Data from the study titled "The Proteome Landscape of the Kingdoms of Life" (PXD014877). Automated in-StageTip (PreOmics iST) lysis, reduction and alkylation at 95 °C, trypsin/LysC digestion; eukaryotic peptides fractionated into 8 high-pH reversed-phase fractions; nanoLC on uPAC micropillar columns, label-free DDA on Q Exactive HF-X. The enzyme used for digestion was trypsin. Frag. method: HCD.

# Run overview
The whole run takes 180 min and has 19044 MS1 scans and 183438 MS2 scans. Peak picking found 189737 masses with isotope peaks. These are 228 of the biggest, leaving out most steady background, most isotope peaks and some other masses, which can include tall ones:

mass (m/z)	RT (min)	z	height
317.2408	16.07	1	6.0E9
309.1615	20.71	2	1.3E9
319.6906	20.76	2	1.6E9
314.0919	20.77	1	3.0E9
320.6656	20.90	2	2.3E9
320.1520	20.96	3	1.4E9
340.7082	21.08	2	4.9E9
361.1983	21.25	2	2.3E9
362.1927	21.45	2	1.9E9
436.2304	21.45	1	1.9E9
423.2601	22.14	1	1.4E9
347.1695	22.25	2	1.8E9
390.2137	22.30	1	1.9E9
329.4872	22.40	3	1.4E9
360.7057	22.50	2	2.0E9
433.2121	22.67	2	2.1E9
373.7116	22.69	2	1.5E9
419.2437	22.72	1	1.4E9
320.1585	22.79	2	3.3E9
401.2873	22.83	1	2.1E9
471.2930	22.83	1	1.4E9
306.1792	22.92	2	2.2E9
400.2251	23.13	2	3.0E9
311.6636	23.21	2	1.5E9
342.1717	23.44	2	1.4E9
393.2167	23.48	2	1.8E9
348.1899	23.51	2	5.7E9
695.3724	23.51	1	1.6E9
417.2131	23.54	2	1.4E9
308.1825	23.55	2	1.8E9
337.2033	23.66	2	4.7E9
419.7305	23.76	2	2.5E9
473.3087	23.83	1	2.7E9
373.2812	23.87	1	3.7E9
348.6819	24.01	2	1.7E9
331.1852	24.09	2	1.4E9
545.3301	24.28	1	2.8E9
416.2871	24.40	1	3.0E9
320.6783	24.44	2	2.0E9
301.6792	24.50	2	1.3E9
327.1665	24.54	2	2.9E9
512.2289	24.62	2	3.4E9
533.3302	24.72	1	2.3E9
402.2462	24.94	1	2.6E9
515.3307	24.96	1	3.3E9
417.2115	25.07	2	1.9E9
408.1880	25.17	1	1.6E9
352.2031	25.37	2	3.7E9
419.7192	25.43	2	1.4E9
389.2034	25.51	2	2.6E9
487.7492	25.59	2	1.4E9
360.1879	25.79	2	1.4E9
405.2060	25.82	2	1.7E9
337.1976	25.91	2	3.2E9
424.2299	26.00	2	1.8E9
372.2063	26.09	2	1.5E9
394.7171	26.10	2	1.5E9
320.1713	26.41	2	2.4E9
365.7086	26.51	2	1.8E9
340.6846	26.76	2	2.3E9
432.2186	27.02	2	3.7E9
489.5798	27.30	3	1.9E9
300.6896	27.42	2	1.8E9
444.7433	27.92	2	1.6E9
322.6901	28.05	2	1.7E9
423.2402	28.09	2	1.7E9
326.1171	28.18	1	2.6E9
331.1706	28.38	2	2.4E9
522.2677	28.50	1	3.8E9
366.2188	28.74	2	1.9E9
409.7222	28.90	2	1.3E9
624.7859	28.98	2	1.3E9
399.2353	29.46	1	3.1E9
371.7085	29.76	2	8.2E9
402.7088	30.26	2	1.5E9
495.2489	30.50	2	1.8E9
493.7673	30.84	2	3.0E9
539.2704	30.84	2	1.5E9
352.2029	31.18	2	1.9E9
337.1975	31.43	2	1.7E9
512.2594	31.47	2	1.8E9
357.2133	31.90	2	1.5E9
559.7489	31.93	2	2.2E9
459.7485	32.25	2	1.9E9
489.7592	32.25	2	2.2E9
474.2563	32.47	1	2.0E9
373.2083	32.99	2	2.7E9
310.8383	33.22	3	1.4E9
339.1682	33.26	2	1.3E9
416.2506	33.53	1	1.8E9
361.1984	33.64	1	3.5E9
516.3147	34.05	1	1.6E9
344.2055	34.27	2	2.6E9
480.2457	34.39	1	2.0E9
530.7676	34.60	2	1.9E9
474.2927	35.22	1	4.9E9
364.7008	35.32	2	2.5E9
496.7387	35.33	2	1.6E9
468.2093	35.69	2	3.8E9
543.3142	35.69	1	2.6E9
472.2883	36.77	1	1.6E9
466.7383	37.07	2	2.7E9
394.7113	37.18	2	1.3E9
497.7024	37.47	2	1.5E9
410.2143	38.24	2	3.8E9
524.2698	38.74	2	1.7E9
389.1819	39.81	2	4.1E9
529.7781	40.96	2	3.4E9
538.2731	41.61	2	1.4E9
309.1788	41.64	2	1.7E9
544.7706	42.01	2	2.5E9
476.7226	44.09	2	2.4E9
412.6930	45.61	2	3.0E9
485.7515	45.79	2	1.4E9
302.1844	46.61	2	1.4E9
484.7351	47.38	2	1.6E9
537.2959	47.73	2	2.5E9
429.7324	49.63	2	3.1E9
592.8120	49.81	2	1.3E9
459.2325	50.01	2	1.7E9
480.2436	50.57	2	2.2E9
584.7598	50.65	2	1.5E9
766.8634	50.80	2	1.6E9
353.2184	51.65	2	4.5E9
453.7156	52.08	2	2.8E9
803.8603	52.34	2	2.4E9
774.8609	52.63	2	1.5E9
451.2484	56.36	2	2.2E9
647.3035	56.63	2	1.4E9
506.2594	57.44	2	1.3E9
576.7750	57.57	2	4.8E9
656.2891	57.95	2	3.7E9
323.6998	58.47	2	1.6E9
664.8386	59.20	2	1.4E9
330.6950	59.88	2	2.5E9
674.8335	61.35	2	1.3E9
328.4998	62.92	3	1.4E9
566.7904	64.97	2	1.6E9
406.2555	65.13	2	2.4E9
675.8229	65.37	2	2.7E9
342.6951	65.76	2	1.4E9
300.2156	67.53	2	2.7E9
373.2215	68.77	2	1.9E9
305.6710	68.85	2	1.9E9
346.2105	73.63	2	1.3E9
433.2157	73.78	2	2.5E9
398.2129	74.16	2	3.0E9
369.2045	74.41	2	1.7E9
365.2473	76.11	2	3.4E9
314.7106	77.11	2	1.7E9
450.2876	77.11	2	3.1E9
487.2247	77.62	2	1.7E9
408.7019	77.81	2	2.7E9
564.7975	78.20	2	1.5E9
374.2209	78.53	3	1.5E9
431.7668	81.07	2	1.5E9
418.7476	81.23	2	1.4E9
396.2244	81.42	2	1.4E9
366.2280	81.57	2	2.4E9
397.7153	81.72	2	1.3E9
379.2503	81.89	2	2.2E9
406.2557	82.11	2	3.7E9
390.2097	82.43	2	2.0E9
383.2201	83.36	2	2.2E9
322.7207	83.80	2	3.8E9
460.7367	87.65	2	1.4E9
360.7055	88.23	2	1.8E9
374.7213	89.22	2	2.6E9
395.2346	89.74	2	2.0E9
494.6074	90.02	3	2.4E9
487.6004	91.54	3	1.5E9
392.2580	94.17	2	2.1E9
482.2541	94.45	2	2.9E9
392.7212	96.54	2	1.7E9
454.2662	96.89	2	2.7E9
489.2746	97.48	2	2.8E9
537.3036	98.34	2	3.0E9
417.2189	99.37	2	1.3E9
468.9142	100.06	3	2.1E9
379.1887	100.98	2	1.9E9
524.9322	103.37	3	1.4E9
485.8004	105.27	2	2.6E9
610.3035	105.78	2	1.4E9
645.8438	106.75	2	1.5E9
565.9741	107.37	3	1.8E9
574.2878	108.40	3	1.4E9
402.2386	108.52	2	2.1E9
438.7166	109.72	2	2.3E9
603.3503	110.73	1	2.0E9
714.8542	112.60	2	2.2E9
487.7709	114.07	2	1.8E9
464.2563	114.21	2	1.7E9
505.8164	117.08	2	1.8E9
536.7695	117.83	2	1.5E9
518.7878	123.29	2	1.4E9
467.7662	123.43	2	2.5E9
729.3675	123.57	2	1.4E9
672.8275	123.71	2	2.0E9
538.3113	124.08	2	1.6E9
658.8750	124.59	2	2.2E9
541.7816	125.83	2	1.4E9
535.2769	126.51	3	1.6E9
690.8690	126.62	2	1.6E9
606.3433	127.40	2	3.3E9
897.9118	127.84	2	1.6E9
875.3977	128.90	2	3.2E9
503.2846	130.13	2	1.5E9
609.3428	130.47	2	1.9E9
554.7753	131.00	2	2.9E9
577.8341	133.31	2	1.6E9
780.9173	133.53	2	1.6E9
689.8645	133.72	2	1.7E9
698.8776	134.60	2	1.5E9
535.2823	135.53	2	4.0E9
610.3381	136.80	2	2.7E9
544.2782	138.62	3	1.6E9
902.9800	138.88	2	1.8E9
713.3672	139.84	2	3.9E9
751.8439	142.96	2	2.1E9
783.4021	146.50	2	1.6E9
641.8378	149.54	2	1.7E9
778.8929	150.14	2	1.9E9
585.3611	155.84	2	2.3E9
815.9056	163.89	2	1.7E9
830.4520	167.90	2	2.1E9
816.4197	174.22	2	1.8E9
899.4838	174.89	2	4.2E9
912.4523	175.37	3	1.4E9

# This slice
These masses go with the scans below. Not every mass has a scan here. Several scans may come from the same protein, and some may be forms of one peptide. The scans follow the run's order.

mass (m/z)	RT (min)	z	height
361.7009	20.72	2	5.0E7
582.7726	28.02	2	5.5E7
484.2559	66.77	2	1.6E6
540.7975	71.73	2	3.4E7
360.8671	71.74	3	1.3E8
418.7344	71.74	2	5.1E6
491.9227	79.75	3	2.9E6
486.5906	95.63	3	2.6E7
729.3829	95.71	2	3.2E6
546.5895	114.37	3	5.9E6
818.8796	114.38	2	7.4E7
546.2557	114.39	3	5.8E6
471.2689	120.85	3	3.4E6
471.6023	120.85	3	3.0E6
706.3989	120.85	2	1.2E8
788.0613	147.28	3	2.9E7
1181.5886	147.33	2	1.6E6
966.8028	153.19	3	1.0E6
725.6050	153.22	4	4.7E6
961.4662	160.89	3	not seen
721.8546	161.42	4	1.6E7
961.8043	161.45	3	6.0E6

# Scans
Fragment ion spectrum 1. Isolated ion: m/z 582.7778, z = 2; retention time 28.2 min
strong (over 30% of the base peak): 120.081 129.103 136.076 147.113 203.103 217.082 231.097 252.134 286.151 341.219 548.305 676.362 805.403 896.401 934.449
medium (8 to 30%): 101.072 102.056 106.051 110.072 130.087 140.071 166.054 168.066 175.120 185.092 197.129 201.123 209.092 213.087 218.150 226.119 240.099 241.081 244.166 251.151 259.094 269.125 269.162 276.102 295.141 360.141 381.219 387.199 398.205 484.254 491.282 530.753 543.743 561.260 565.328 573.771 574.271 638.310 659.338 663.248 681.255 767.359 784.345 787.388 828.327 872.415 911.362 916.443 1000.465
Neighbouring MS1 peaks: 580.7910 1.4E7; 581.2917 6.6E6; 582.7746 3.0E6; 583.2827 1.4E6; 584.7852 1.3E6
Candidate sequences:
1) (+26)-NKEEAADYAK (prob. 90%)
Source protein: Small ribosomal subunit protein eS6 (RPS6, P47838)
Peak identities: 129.103 [y1-H2O+], 896.401 [y8+], 136.076 [immonium Y], 147.113 [y1+], 252.134 [b2-NH3+], 574.271 [precursor-NH3++], 102.056 [immonium E], 130.087 [y1-NH3+], 784.345 [b7+], 767.359 [y7+], 218.150 [y2+], 398.205 [b3+], 269.162 [b2+], 638.310 [y6+], 573.771 [precursor-H2O++], 201.123 [y2-NH3+], 251.151 [b2-H2O+]

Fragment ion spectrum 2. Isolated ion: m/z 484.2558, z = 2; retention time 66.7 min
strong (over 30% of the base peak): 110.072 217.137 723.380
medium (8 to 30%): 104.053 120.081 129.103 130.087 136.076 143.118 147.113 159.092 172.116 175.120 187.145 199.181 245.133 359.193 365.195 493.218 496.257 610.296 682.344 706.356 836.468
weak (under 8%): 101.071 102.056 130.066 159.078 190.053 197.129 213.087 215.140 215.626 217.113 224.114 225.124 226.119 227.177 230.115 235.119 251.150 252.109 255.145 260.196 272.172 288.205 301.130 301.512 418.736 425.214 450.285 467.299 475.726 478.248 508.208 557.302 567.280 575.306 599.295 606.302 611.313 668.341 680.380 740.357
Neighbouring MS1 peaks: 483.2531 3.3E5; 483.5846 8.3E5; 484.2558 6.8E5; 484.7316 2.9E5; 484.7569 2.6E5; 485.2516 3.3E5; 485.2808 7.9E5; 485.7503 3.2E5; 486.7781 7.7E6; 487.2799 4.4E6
Candidate sequences:
1) MLLNHPDK (prob. 50%)
2) MILNHPDK (prob. 50%)
Source protein: Mitochondrial import inner membrane translocase subunit TIM14 (DNAJC19, A0A8V0YQC2) (or a close relative)
Peak identities for the leading candidate: 217.137 [a2+], 723.380 [y6+], 110.072 [immonium H], 104.053 [immonium M], 147.113 [y1+], 359.193 [y3+], 365.195 [int. LNH], 836.468 [y7+], 245.133 [b2+], 129.103 [y1-H2O+], 130.087 [y1-NH3+], 496.257 [y4+], 610.296 [y5+], 199.181 [int. LL-CO], 706.356 [y6-NH3+], 252.109 [int. NH], 418.736 [y7++], 213.087 [int. PD], 235.119 [int. HP], 227.177 [int. LL], 224.114 [int. NH-CO]

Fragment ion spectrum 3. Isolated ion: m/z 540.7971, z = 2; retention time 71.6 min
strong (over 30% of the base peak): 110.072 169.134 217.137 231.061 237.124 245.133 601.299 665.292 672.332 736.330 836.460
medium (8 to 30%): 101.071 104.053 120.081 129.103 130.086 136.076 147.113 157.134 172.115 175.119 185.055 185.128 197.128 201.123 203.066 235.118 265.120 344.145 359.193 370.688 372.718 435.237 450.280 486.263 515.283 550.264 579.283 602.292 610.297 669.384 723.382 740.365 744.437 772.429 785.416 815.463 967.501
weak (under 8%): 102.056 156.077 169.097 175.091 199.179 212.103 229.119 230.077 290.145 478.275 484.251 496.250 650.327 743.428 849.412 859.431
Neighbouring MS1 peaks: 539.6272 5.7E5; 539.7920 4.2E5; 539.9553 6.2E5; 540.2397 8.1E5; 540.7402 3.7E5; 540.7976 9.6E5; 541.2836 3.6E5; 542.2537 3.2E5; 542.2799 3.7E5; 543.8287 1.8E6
Candidate sequences:
1) IMLLNHPDK (prob. 90%)
2) IMILNHPDK (prob. 5%)
Source protein: Mitochondrial import inner membrane translocase subunit TIM14 (DNAJC19, A0A8V0YQC2) (or a close relative)
Peak identities for the leading candidate: 217.137 [a2+], 836.460 [y7+], 110.072 [immonium H], 245.133 [b2+], 129.103 [y1-H2O+], 723.382 [y6+], 147.113 [y1+], 967.501 [y8+], 359.193 [y3+], 104.053 [immonium M], 130.086 [y1-NH3+], 610.297 [y5+], 496.250 [y4+], 484.251 [y8++], 478.275 [int. LLNH]

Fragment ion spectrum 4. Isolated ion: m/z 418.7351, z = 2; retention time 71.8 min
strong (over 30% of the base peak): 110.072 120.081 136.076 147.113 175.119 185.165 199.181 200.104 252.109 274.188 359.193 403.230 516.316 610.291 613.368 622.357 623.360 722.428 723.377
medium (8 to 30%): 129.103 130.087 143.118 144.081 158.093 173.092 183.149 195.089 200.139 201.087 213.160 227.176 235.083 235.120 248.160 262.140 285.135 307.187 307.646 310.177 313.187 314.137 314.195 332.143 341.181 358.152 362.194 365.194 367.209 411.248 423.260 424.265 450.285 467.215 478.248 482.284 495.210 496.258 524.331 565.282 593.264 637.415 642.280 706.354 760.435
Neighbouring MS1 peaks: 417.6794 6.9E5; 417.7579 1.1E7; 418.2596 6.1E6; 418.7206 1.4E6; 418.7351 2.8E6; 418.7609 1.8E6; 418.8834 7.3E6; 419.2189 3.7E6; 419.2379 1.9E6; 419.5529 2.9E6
Candidate sequences:
1) LLNHPDK (prob. 50%)
2) ILNHPDK (prob. 50%)
Source protein: Mitochondrial import inner membrane translocase subunit TIM14 (DNAJC19, A0A8V0YQC2) (or a close relative)
Peak identities for the leading candidate: 199.181 [a2+], 359.193 [y3+], 110.072 [immonium H], 610.291 [y5+], 723.377 [y6+], 147.113 [y1+], 129.103 [y1-H2O+], 130.087 [y1-NH3+], 365.194 [int. LNH], 227.176 [b2+], 593.264 [y5-NH3+], 496.258 [y4+], 706.354 [y6-NH3+], 362.194 [y6++], 262.140 [y2+], 341.181 [y3-H2O+]

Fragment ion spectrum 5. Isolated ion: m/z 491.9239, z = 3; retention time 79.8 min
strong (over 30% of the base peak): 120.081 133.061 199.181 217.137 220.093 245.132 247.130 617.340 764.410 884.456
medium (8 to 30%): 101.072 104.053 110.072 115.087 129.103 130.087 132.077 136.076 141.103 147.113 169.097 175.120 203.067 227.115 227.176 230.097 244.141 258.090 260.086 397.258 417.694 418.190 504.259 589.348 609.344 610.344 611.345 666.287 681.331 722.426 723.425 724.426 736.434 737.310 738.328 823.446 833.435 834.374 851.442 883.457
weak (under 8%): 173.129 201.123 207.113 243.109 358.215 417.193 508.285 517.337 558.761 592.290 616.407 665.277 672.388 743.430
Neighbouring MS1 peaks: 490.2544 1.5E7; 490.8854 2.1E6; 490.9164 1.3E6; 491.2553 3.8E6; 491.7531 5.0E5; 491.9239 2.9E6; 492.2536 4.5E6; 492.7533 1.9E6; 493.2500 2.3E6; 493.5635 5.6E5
Candidate sequences:
1) ILNQDM(ox)AFQHIK (prob. 90%)
Source protein: Lysophospholipase-like protein 1 (LYPLAL1, A0A8V0Z1P7)
Peak identities: 120.081 [immonium F], 199.181 [a2+], 147.113 [y1+], 110.072 [immonium H], 129.103 [y1-H2O+], 130.087 [y1-NH3+], 104.053 [immonium M], 227.176 [b2+], 397.258 [y3+], 101.072 [immonium Q], 558.761 [y9-NH3++], 672.388 [y5+], 743.430 [y6+], 508.285 [y4-NH3+]

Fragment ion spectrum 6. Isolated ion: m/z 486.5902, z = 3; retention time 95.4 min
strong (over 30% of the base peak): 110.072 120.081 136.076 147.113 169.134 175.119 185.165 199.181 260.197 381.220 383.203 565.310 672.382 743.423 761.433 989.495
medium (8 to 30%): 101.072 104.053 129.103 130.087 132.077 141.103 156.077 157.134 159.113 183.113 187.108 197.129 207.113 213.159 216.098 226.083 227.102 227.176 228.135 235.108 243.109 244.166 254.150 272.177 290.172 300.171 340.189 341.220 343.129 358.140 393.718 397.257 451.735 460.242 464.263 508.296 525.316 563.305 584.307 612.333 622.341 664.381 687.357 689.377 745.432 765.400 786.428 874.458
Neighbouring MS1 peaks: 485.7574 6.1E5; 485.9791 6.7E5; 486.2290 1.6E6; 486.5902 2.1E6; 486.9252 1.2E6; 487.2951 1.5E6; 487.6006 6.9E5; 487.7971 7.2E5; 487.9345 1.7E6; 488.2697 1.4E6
Compared with scan 5, the neutral mass is about 16.00 Da lighter. The peaks in common include scan 5's b2+, y1+, y3+, y5+ and y6+.
Candidate sequences:
1) ILNQDMAFQHIK (prob. 99%)
Source protein: Lysophospholipase-like protein 1 (LYPLAL1, A0A8V0Z1P7)
Peak identities: 120.081 [immonium F], 110.072 [immonium H], 199.181 [a2+], 260.197 [y2+], 743.423 [y6+], 147.113 [y1+], 672.382 [y5+], 989.495 [y8+], 129.103 [y1-H2O+], 341.220 [b3+], 874.458 [y7+], 397.257 [y3+], 227.176 [b2+], 104.053 [immonium M], 358.140 [int. NQD], 130.087 [y1-NH3+], 508.296 [y4-NH3+], 525.316 [y4+], 101.072 [immonium Q], 584.307 [b5+]

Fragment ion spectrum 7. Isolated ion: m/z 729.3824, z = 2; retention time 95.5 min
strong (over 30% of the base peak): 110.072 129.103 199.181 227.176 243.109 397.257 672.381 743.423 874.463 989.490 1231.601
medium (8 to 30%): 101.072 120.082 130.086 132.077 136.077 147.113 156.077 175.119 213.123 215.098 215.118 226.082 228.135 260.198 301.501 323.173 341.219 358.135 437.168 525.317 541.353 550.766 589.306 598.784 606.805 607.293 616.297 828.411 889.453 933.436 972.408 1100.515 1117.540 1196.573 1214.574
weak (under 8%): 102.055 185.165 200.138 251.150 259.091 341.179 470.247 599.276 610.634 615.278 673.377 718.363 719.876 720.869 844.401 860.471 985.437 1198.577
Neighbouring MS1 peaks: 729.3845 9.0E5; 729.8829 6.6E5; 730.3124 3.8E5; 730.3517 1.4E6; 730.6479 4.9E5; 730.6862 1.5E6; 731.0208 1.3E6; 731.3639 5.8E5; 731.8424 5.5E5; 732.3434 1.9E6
Same neutral mass as scan 6, in a different charge state and at about the same time. Recurring here: that scan's y1+, y2+, y3+, y4+, y5+, y6+, y7+ and y8+.
Candidate sequences:
1) ILNQDMAFQHIK (prob. 99%)
Source protein: Lysophospholipase-like protein 1 (LYPLAL1, A0A8V0Z1P7)
Peak identities: 199.181 [a2+], 989.490 [y8+], 1231.601 [y10+], 227.176 [b2+], 874.463 [y7+], 110.072 [immonium H], 743.423 [y6+], 397.257 [y3+], 672.381 [y5+], 243.109 [int. NQ], 129.103 [y1-H2O+], 358.135 [int. NQD], 147.113 [y1+], 341.219 [b3+], 120.082 [immonium F], 1214.574 [y10-NH3+], 1117.540 [y9+], 607.293 [y10-H2O++], 228.135 [int. LN], 260.198 [y2+], 616.297 [y10++], 1100.515 [y9-NH3+], 130.086 [y1-NH3+], 101.072 [immonium Q], 550.766 [y9-NH3++], 525.317 [y4+], 251.150 [int. HI], 720.869 [precursor-NH3++], 200.138 [int. LN-CO], 1198.577 [b10+]

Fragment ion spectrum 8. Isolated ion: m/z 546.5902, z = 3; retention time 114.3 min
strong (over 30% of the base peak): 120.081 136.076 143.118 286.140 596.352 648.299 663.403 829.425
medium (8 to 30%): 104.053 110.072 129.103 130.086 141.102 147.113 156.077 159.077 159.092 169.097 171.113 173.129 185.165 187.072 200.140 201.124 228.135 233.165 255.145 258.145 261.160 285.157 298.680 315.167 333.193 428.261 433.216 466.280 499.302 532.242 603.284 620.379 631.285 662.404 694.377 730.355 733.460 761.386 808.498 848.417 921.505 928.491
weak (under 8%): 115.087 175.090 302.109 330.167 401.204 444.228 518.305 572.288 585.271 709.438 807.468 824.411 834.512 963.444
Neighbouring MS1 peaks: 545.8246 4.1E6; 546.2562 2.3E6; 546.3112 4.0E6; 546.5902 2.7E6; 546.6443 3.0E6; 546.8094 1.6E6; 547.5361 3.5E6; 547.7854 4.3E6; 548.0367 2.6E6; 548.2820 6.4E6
Candidate sequences:
1) MATEVAADSLGEEWK with an M+1 precursor (prob. 99%)
Source protein: Small ribosomal subunit protein eS6 (RPS6, P47838)
Peak identities: 648.299 [y5+], 333.193 [y2+], 159.092 [immonium W], 147.113 [y1+], 129.103 [y1-H2O+], 761.386 [y6+], 130.086 [y1-NH3+], 848.417 [y7+], 532.242 [b5+], 603.284 [b6+], 104.053 [immonium M], 444.228 [y3-H2O+], 963.444 [y8+], 585.271 [b6-H2O+], 175.090 [a2+]

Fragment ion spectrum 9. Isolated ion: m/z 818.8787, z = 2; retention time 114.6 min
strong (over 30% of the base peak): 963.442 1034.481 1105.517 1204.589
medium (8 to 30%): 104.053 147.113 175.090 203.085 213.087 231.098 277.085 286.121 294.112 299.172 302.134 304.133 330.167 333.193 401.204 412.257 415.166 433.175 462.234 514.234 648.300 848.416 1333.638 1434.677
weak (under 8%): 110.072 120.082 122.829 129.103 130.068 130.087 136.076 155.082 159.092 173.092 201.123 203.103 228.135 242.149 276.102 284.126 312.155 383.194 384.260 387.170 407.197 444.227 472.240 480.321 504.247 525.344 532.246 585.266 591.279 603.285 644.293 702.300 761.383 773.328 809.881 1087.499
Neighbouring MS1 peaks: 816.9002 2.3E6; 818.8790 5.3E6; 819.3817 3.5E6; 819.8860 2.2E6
Candidate sequences:
1) MATEVAADSLGEEWK (prob. 99%)
Source protein: Small ribosomal subunit protein eS6 (RPS6, P47838)
Peak identities: 1105.517 [y10+], 1034.481 [y9+], 1204.589 [y11+], 963.442 [y8+], 848.416 [y7+], 231.098 [int. TE], 648.300 [y5+], 415.166 [b4-H2O+], 203.085 [b2+], 433.175 [b4+], 175.090 [a2+], 304.133 [b3+], 333.193 [y2+], 330.167 [int. TEV], 286.121 [b3-H2O+], 104.053 [immonium M], 1333.638 [y12+], 1434.677 [y13+], 401.204 [int. ATEV], 514.234 [b5-H2O+], 462.234 [y3+], 147.113 [y1+], 302.134 [int. ATE], 213.087 [int. TE-H2O], 761.383 [y6+], 444.227 [y3-H2O+], 284.126 [int. ATE-H2O], 242.149 [int. VAA], 532.246 [b5+], 159.092 [immonium W], 591.279 [y4+], 504.247 [a5+], 603.285 [b6+], 129.103 [y1-H2O+], 585.266 [b6-H2O+], 203.103 [int. TE-CO], 1087.499 [y10-H2O+], 809.881 [precursor-H2O++], 173.092 [int. AT], 312.155 [int. TEV-H2O], 155.082 [int. AT-H2O], 130.087 [y1-NH3+], 201.123 [int. SL]

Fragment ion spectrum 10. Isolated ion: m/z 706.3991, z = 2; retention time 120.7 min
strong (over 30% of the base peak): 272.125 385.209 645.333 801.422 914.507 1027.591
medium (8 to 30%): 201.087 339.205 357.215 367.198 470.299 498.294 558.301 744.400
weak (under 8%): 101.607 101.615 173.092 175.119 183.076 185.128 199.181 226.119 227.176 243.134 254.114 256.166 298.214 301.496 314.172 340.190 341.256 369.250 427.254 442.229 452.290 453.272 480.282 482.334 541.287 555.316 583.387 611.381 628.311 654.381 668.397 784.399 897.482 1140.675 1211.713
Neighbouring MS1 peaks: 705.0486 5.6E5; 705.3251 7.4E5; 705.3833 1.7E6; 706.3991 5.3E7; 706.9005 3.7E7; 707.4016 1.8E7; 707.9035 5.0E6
Candidate sequences:
1) EAALILGVSPTANR (prob. 99%)
Source protein: Mitochondrial import inner membrane translocase subunit TIM14 (DNAJC19, A0A8V0YQC2)
Peak identities: 801.422 [y8+], 914.507 [y9+], 272.125 [b3+], 385.209 [b4+], 645.333 [y6+], 1027.591 [y10+], 498.294 [b5+], 744.400 [y7+], 558.301 [y5+], 367.198 [b4-H2O+], 357.215 [a4+], 201.087 [b2+], 470.299 [a5+], 254.114 [b3-H2O+], 1140.675 [y11+], 227.176 [int. LI], 369.250 [int. AALI], 256.166 [int. AAL], 480.282 [b5-H2O+], 175.119 [y1+], 185.128 [int. AL], 298.214 [int. ALI], 199.181 [int. LI-CO], 897.482 [y9-NH3+], 628.311 [y6-NH3+], 784.399 [y8-NH3+], 183.076 [b2-H2O+], 583.387 [a6+], 668.397 [b7+], 173.092 [a2+], 1211.713 [y12+], 611.381 [b6+]

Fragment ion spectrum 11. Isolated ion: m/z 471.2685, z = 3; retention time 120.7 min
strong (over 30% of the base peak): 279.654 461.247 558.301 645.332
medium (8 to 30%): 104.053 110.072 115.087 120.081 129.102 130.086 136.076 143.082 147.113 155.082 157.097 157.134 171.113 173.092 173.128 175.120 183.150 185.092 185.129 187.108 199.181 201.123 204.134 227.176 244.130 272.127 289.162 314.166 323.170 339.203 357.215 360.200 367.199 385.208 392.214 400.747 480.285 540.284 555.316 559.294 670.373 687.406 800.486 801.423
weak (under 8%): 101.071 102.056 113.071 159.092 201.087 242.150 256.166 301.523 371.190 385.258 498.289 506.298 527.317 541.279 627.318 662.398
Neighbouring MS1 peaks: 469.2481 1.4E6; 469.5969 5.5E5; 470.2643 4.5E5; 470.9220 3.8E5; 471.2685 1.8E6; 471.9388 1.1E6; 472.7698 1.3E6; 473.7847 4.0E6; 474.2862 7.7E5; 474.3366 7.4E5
The same neutral mass as scan 10, in a different charge state and at about the same time. The peaks in common include scan 10's b2+, b3+, b4+, b5+, y1+, y5+, y6+ and y8+.
Candidate sequences:
1) EAALILGVSPTANR (prob. 99%)
Source protein: Mitochondrial import inner membrane translocase subunit TIM14 (DNAJC19, A0A8V0YQC2)
Peak identities: 558.301 [y5+], 279.654 [y5++], 645.332 [y6+], 461.247 [y4+], 129.102 [int. GV-CO], 801.423 [y8+], 367.199 [b4-H2O+], 175.120 [y1+], 199.181 [int. LI-CO], 157.097 [int. GV], 115.087 [int. AA-CO], 187.108 [int. VS], 392.214 [y8-H2O++], 227.176 [int. LI], 360.200 [y3+], 171.113 [int. LG], 272.127 [b3+], 480.285 [b5-H2O+], 385.208 [b4+], 244.130 [a3+], 185.092 [int. SP], 143.082 [int. AA], 323.170 [y6++], 157.134 [int. AL-CO], 357.215 [a4+], 314.166 [y6-H2O++], 185.129 [int. AL], 173.092 [a2+], 540.284 [y5-H2O+], 289.162 [y2+], 256.166 [int. AAL], 627.318 [y6-H2O+], 541.279 [y5-NH3+], 498.289 [b5+], 102.056 [a1+], 201.087 [b2+]

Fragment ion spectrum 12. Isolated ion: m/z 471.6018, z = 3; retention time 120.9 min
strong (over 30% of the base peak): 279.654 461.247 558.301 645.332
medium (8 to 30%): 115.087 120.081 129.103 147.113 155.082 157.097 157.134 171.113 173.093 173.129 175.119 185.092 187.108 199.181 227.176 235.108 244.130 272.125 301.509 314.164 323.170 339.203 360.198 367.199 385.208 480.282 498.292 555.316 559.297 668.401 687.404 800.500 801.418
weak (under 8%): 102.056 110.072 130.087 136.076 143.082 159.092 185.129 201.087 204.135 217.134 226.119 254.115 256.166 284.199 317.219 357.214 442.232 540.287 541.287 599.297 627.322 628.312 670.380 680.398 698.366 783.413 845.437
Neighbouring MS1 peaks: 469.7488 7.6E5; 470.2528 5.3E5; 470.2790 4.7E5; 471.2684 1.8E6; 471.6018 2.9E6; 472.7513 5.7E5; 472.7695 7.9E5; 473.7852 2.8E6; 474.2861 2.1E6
Candidate sequences:
1) EAALILGVSPTANR with an M+1 precursor (prob. 99%)
Source protein: Mitochondrial import inner membrane translocase subunit TIM14 (DNAJC19, A0A8V0YQC2)
Peak identities: 558.301 [y5+], 279.654 [y5++], 645.332 [y6+], 461.247 [y4+], 367.199 [b4-H2O+], 801.418 [y8+], 129.103 [int. GV-CO], 199.181 [int. LI-CO], 175.119 [y1+], 360.198 [y3+], 385.208 [b4+], 314.164 [y6-H2O++], 272.125 [b3+], 480.282 [b5-H2O+], 187.108 [int. VS], 323.170 [y6++], 227.176 [int. LI], 115.087 [int. AA-CO], 668.401 [b7+], 185.092 [int. SP], 157.134 [int. AL-CO], 244.130 [a3+], 171.113 [int. LG], 498.292 [b5+], 157.097 [int. GV], 173.093 [a2+], 357.214 [a4+], 185.129 [int. AL], 541.287 [y5-H2O+ iso1], 143.082 [int. AA], 783.413 [y8-H2O+], 201.087 [b2+], 256.166 [int. AAL], 627.322 [y6-H2O+], 284.199 [int. ILG], 102.056 [a1+], 540.287 [y5-H2O+], 628.312 [y6-NH3+], 254.115 [b3-H2O+]

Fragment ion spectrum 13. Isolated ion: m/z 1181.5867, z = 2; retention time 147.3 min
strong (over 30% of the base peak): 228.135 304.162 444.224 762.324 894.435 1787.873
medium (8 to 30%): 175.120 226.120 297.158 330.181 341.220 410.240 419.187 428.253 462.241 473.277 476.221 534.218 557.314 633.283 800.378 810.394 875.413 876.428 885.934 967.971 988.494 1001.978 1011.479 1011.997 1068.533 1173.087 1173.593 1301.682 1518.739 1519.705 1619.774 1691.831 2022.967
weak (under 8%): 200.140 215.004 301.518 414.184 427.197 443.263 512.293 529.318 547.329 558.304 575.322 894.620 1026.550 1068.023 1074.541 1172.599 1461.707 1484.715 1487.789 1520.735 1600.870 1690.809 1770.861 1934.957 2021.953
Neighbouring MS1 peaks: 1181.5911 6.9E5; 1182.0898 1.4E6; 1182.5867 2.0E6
Candidate sequences:
1) LNISFPATGC(cam)QK(cam)LIEVDDER (prob. 90%)
Source protein: Small ribosomal subunit protein eS6 (RPS6, P47838)
Peak identities: 1787.873 [y15+], 894.435 [y15++], 228.135 [b2+], 304.162 [y2+], 762.324 [y6+], 410.240 [b4-H2O+], 1518.739 [y12+], 988.494 [y8+], 1011.479 [y17++], 967.971 [y16++], 875.413 [y7+], 1173.593 [y9+], 633.283 [y5+], 428.253 [b4+], 419.187 [y3+], 1619.774 [y13+], 534.218 [y4+], 341.220 [b3+], 557.314 [b5-H2O+], 1173.087 [precursor-NH3++], 810.394 [y13++], 2022.967 [y17+ iso1], 175.120 [y1+], 885.934 [y15-NH3++], 1301.682 [y10+], 547.329 [a5+], 1690.809 [y14+], 575.322 [b5+], 1600.870 [b14+], 1934.957 [y16+], 1487.789 [b13+], 2021.953 [y17+], 1461.707 [y11+], 1172.599 [precursor-H2O++], 1068.023 [y18++], 1770.861 [y15-NH3+], 200.140 [a2+]

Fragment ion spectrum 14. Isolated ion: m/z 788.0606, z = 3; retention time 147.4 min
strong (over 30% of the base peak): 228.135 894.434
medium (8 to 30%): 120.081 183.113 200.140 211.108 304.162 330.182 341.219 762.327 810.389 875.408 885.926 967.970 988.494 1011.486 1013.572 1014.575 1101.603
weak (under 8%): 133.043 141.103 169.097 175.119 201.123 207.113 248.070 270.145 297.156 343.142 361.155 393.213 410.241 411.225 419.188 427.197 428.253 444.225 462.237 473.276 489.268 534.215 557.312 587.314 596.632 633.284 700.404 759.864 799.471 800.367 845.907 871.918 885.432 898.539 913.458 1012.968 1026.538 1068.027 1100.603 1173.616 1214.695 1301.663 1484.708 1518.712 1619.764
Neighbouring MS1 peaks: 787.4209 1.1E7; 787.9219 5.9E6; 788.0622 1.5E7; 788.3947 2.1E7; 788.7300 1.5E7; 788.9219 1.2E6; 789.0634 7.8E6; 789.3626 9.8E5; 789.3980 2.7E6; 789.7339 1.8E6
The same neutral mass as scan 13, in a different charge state and at about the same time. Shared peaks include that scan's y10+, y12+, y13+, y13++, y15++, y16++, y17++ and y18++.
Candidate sequences:
1) LNISFPATGC(cam)QK(cam)LIEVDDER (prob. 90%)
Source protein: Small ribosomal subunit protein eS6 (RPS6, P47838)
Peak identities: 894.434 [y15++], 228.135 [b2+], 304.162 [y2+], 967.970 [y16++], 1011.486 [y17++], 762.327 [y6+], 810.389 [y13++], 200.140 [a2+], 875.408 [y7+], 988.494 [y8+], 211.108 [b2-NH3+], 120.081 [immonium F], 341.219 [b3+], 885.926 [y15-NH3++], 183.113 [int. IS-H2O], 1068.027 [y18++], 633.284 [y5+], 419.188 [y3+], 1173.616 [y9+], 534.215 [y4+], 410.241 [b4-H2O+], 885.432 [y15-H2O++], 845.907 [y14++], 175.119 [y1+], 1518.712 [y12+], 759.864 [y12++], 201.123 [int. IS], 270.145 [int. PAT], 411.225 [b4-NH3+], 428.253 [b4+], 133.043 [immonium C(cam)], 169.097 [int. PA], 1301.663 [y10+], 557.312 [b5-H2O+], 141.103 [int. PA-CO], 587.314 [y9++], 1619.764 [y13+], 462.237 [int. NISF]

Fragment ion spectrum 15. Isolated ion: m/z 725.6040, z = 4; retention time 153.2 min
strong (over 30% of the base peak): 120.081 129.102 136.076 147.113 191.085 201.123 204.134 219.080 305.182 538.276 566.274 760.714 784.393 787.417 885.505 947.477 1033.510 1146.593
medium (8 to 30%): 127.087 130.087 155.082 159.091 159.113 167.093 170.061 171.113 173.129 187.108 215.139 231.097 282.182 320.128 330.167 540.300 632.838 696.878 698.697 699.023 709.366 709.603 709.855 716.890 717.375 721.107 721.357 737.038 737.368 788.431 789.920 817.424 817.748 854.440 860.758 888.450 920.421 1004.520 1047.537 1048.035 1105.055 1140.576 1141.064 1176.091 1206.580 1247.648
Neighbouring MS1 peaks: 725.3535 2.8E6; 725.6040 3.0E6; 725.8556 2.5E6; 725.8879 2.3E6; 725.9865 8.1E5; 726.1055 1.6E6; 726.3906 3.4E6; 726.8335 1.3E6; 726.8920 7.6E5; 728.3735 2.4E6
Candidate sequences:
1) M(ox)ATEVAADSLGEEWKGYVVRISGGNDK with an M+1 precursor (prob. 99%)
Source protein: Small ribosomal subunit protein eS6 (RPS6, P47838)
Peak identities: 219.080 [b2+], 947.477 [y17++], 191.085 [a2+], 784.393 [y22+++], 129.102 [y1-H2O+], 760.714 [y21+++], 147.113 [y1+], 136.076 [immonium Y], 1176.091 [y22++], 1140.576 [y21++], 1105.055 [b20++], 737.368 [b20+++ iso1], 155.082 [b2-CH4SO+], 1048.035 [y19++ iso1], 854.440 [y15++], 817.424 [y23+++], 1247.648 [y12-NH3+], 789.920 [y14++], 130.087 [y1-NH3+], 632.838 [y12++], 1047.537 [y19++], 159.091 [immonium W], 698.697 [y19+++], 721.107 [precursor-NH3++++], 721.357 [precursor-NH3++++ iso1], 737.038 [b20+++], 696.878 [y13++], 320.128 [b3+], 330.167 [int. TEV]

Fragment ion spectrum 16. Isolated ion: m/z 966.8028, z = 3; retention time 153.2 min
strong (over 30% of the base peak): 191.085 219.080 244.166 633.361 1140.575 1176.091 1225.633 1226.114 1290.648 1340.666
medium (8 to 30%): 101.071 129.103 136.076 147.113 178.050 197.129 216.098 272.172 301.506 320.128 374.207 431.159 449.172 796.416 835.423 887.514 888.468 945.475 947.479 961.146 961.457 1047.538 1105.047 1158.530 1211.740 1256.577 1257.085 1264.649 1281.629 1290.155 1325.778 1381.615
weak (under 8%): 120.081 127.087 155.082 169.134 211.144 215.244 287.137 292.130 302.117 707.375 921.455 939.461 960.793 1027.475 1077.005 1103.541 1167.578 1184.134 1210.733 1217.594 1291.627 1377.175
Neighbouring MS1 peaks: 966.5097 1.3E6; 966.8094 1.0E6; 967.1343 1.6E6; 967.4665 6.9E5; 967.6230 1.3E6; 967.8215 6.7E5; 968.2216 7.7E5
Candidate sequences:
1) M(ox)ATEVAADSLGEEWKGYVVRISGGNDK (prob. 90%)
Source protein: Small ribosomal subunit protein eS6 (RPS6, P47838)
Peak identities: 1176.091 [y22++], 219.080 [b2+], 1290.648 [y24++ iso1], 1140.575 [y21++], 1225.633 [y23++], 1340.666 [y25++], 191.085 [a2+], 1105.047 [b20++], 1047.538 [y19++], 1290.155 [y24++], 449.172 [b4+], 136.076 [immonium Y], 947.479 [y17++], 320.128 [b3+], 431.159 [b4-H2O+], 147.113 [y1+], 945.475 [precursor-CH4SO+++], 129.103 [y1-H2O+], 1281.629 [y24-NH3++], 960.793 [precursor-H2O+++], 155.082 [b2-CH4SO+], 302.117 [b3-H2O+], 1167.578 [y22-NH3++], 292.130 [a3+]

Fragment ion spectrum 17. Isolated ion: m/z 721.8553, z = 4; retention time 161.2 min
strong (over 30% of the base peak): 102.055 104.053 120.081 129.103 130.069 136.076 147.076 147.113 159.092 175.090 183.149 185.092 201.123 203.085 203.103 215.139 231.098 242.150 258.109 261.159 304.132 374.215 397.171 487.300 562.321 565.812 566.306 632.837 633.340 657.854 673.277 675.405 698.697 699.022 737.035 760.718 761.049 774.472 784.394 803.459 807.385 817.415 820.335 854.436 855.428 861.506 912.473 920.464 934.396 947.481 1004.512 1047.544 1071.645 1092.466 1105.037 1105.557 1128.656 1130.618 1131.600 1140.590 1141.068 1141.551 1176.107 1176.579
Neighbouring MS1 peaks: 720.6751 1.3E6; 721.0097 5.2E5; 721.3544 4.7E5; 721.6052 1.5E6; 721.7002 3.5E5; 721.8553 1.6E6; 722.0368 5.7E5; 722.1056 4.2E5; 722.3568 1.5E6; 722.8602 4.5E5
Candidate sequences:
1) MATEVAADSLGEEWKGYVVRISGGNDK with an M+2 precursor (prob. 90%)
Source protein: Small ribosomal subunit protein eS6 (RPS6, P47838)
Peak identities: 784.394 [y22+++], 175.090 [a2+], 761.049 [y21+++ iso1], 947.481 [y17++], 203.085 [b2+], 104.053 [immonium M], 159.092 [immonium W], 1047.544 [y19++], 129.103 [y1-H2O+], 1105.037 [y20++], 760.718 [y21+++], 698.697 [y19+++], 737.035 [y20+++], 817.415 [b23+++], 147.113 [y1+], 136.076 [immonium Y], 1176.107 [y22++], 102.055 [immonium E], 854.436 [y15++], 633.340 [y12++ iso1], 242.150 [int. VAA], 258.109 [int. AAD], 632.837 [y12++], 304.132 [b3+]

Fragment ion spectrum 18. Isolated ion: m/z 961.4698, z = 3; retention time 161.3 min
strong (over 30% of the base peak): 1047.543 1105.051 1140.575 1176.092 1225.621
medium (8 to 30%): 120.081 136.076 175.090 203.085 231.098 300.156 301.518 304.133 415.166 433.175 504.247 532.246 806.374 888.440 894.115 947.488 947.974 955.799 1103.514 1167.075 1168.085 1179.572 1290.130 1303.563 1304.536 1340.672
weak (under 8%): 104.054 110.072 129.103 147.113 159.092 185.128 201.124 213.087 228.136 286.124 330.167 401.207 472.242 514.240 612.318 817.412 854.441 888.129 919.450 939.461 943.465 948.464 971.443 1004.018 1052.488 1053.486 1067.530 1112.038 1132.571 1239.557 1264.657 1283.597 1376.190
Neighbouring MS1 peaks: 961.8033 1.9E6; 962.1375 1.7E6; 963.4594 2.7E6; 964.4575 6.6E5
Relative to scan 16, the neutral mass is about 16.00 Da lighter. Shared peaks include scan 16's y1+, y17++, y19++, y21++, y22++, y24++ and y25++. Shifted by that mass: scan 16's b2+ to 203.085, b3+ to 304.133, b4+ to 433.175.
Candidate sequences:
1) MATEVAADSLGEEWKGYVVRISGGNDK (prob. 99%)
Source protein: Small ribosomal subunit protein eS6 (RPS6, P47838)
Peak identities: 1176.092 [y22++], 1140.575 [y21++], 1105.051 [y20++], 1225.621 [b23++], 1047.543 [y19++], 203.085 [b2+], 433.175 [b4+], 1340.672 [y25++], 947.488 [y17++], 304.133 [b3+], 1290.130 [y24++], 231.098 [int. TE], 415.166 [b4-H2O+], 175.090 [a2+], 504.247 [a5+], 532.246 [b5+], 894.115 [y25+++], 955.799 [precursor-NH3+++], 136.076 [immonium Y], 1167.075 [y22-H2O++], 300.156 [int. EVA], 1264.657 [y12+], 401.207 [int. ATEV], 129.103 [y1-H2O+], 1004.018 [y18++], 514.240 [b5-H2O+], 159.092 [immonium W], 147.113 [y1+], 201.124 [int. SL], 213.087 [int. TE-H2O], 330.167 [int. TEV], 104.054 [immonium M], 971.443 [b10-H2O+], 854.441 [y15++], 1376.190 [y26++], 286.124 [b3-H2O+]

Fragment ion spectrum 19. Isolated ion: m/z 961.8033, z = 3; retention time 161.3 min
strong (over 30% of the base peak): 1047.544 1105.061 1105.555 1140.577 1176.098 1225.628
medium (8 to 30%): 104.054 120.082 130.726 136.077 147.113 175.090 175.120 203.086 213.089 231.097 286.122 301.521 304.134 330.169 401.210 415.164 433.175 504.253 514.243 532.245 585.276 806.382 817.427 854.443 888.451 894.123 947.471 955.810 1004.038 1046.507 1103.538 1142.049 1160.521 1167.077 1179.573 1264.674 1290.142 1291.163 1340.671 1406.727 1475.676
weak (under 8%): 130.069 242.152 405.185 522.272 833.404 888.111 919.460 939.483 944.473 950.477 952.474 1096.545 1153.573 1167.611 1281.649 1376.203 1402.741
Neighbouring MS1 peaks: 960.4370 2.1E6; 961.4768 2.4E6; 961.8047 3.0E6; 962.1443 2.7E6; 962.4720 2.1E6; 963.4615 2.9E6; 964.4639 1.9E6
Candidate sequences:
1) MATEVAADSLGEEWKGYVVRISGGNDK with an M+1 precursor (prob. 99%)
Source protein: Small ribosomal subunit protein eS6 (RPS6, P47838)
Peak identities: 1176.098 [y22++], 1140.577 [y21++], 1105.555 [y20++ iso1], 1225.628 [b23++], 1105.061 [y20++], 1047.544 [y19++], 175.090 [a2+], 947.471 [y17++], 203.086 [b2+], 433.175 [b4+], 1340.671 [y25++], 415.164 [b4-H2O+], 231.097 [int. TE], 304.134 [b3+], 1046.507 [b11+], 1290.142 [y24++], 532.245 [b5+], 514.243 [b5-H2O+], 504.253 [a5+], 1264.674 [y12+], 104.054 [immonium M], 330.169 [int. TEV], 1004.038 [y18++], 854.443 [y15++], 955.810 [precursor-NH3+++], 1167.077 [y22-H2O++], 585.276 [b6-H2O+], 147.113 [y1+], 136.077 [immonium Y], 213.089 [int. TE-H2O], 286.122 [b3-H2O+], 1096.545 [y20-NH3++], 1281.649 [y24-NH3++], 1376.203 [y26++], 242.152 [int. VAA], 1153.573 [b21++], 405.185 [a4+]

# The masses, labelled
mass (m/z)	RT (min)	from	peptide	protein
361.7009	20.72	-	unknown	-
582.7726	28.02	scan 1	(+26)-NKEEAADYAK	RPS6
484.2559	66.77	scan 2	MLLNHPDK (I or L uncertain)	DNAJC19 (or a close relative)
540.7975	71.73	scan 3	IMLLNHPDK	DNAJC19 (or a close relative)
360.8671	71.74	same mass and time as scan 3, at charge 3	IMLLNHPDK	DNAJC19 (or a close relative)
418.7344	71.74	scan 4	LLNHPDK (I or L uncertain)	DNAJC19 (or a close relative)
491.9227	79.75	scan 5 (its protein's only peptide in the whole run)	ILNQDM(ox)AFQHIK	LYPLAL1 (rests on one peptide)
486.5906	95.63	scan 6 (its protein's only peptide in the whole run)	ILNQDMAFQHIK	LYPLAL1 (rests on one peptide)
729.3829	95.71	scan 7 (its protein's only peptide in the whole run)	ILNQDMAFQHIK	LYPLAL1 (rests on one peptide)
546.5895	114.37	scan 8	MATEVAADSLGEEWK with an M+1 precursor	RPS6
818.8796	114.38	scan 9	MATEVAADSLGEEWK	RPS6
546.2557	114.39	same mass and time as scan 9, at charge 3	MATEVAADSLGEEWK	RPS6
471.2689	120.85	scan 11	EAALILGVSPTANR	DNAJC19
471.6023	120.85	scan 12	EAALILGVSPTANR with an M+1 precursor	DNAJC19
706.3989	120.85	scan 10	EAALILGVSPTANR	DNAJC19
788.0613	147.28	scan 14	LNISFPATGC(cam)QK(cam)LIEVDDER	RPS6
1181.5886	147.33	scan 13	LNISFPATGC(cam)QK(cam)LIEVDDER	RPS6
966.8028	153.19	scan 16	M(ox)ATEVAADSLGEEWKGYVVRISGGNDK	RPS6
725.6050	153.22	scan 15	M(ox)ATEVAADSLGEEWKGYVVRISGGNDK with an M+1 precursor	RPS6
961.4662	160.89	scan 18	MATEVAADSLGEEWKGYVVRISGGNDK	RPS6
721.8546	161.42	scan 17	MATEVAADSLGEEWKGYVVRISGGNDK with an M+2 precursor	RPS6
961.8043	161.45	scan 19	MATEVAADSLGEEWKGYVVRISGGNDK with an M+1 precursor	RPS6

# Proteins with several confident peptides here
- Scans 1, 8, 9, 13, 14, 15, 16, 17, 18 and 19: 4 peptides of Small ribosomal subunit protein eS6 (RPS6, P47838). These scans cover residues 3-22, 32-58 and 202-211 of its 249 residues.
- Scans 2, 3, 4, 10, 11 and 12: 4 peptides of Mitochondrial import inner membrane translocase subunit TIM14 (DNAJC19, A0A8V0YQC2). These scans cover residues 138-151 and 161-169 of its 192 residues. 3 of the peptides could also come from a close relative.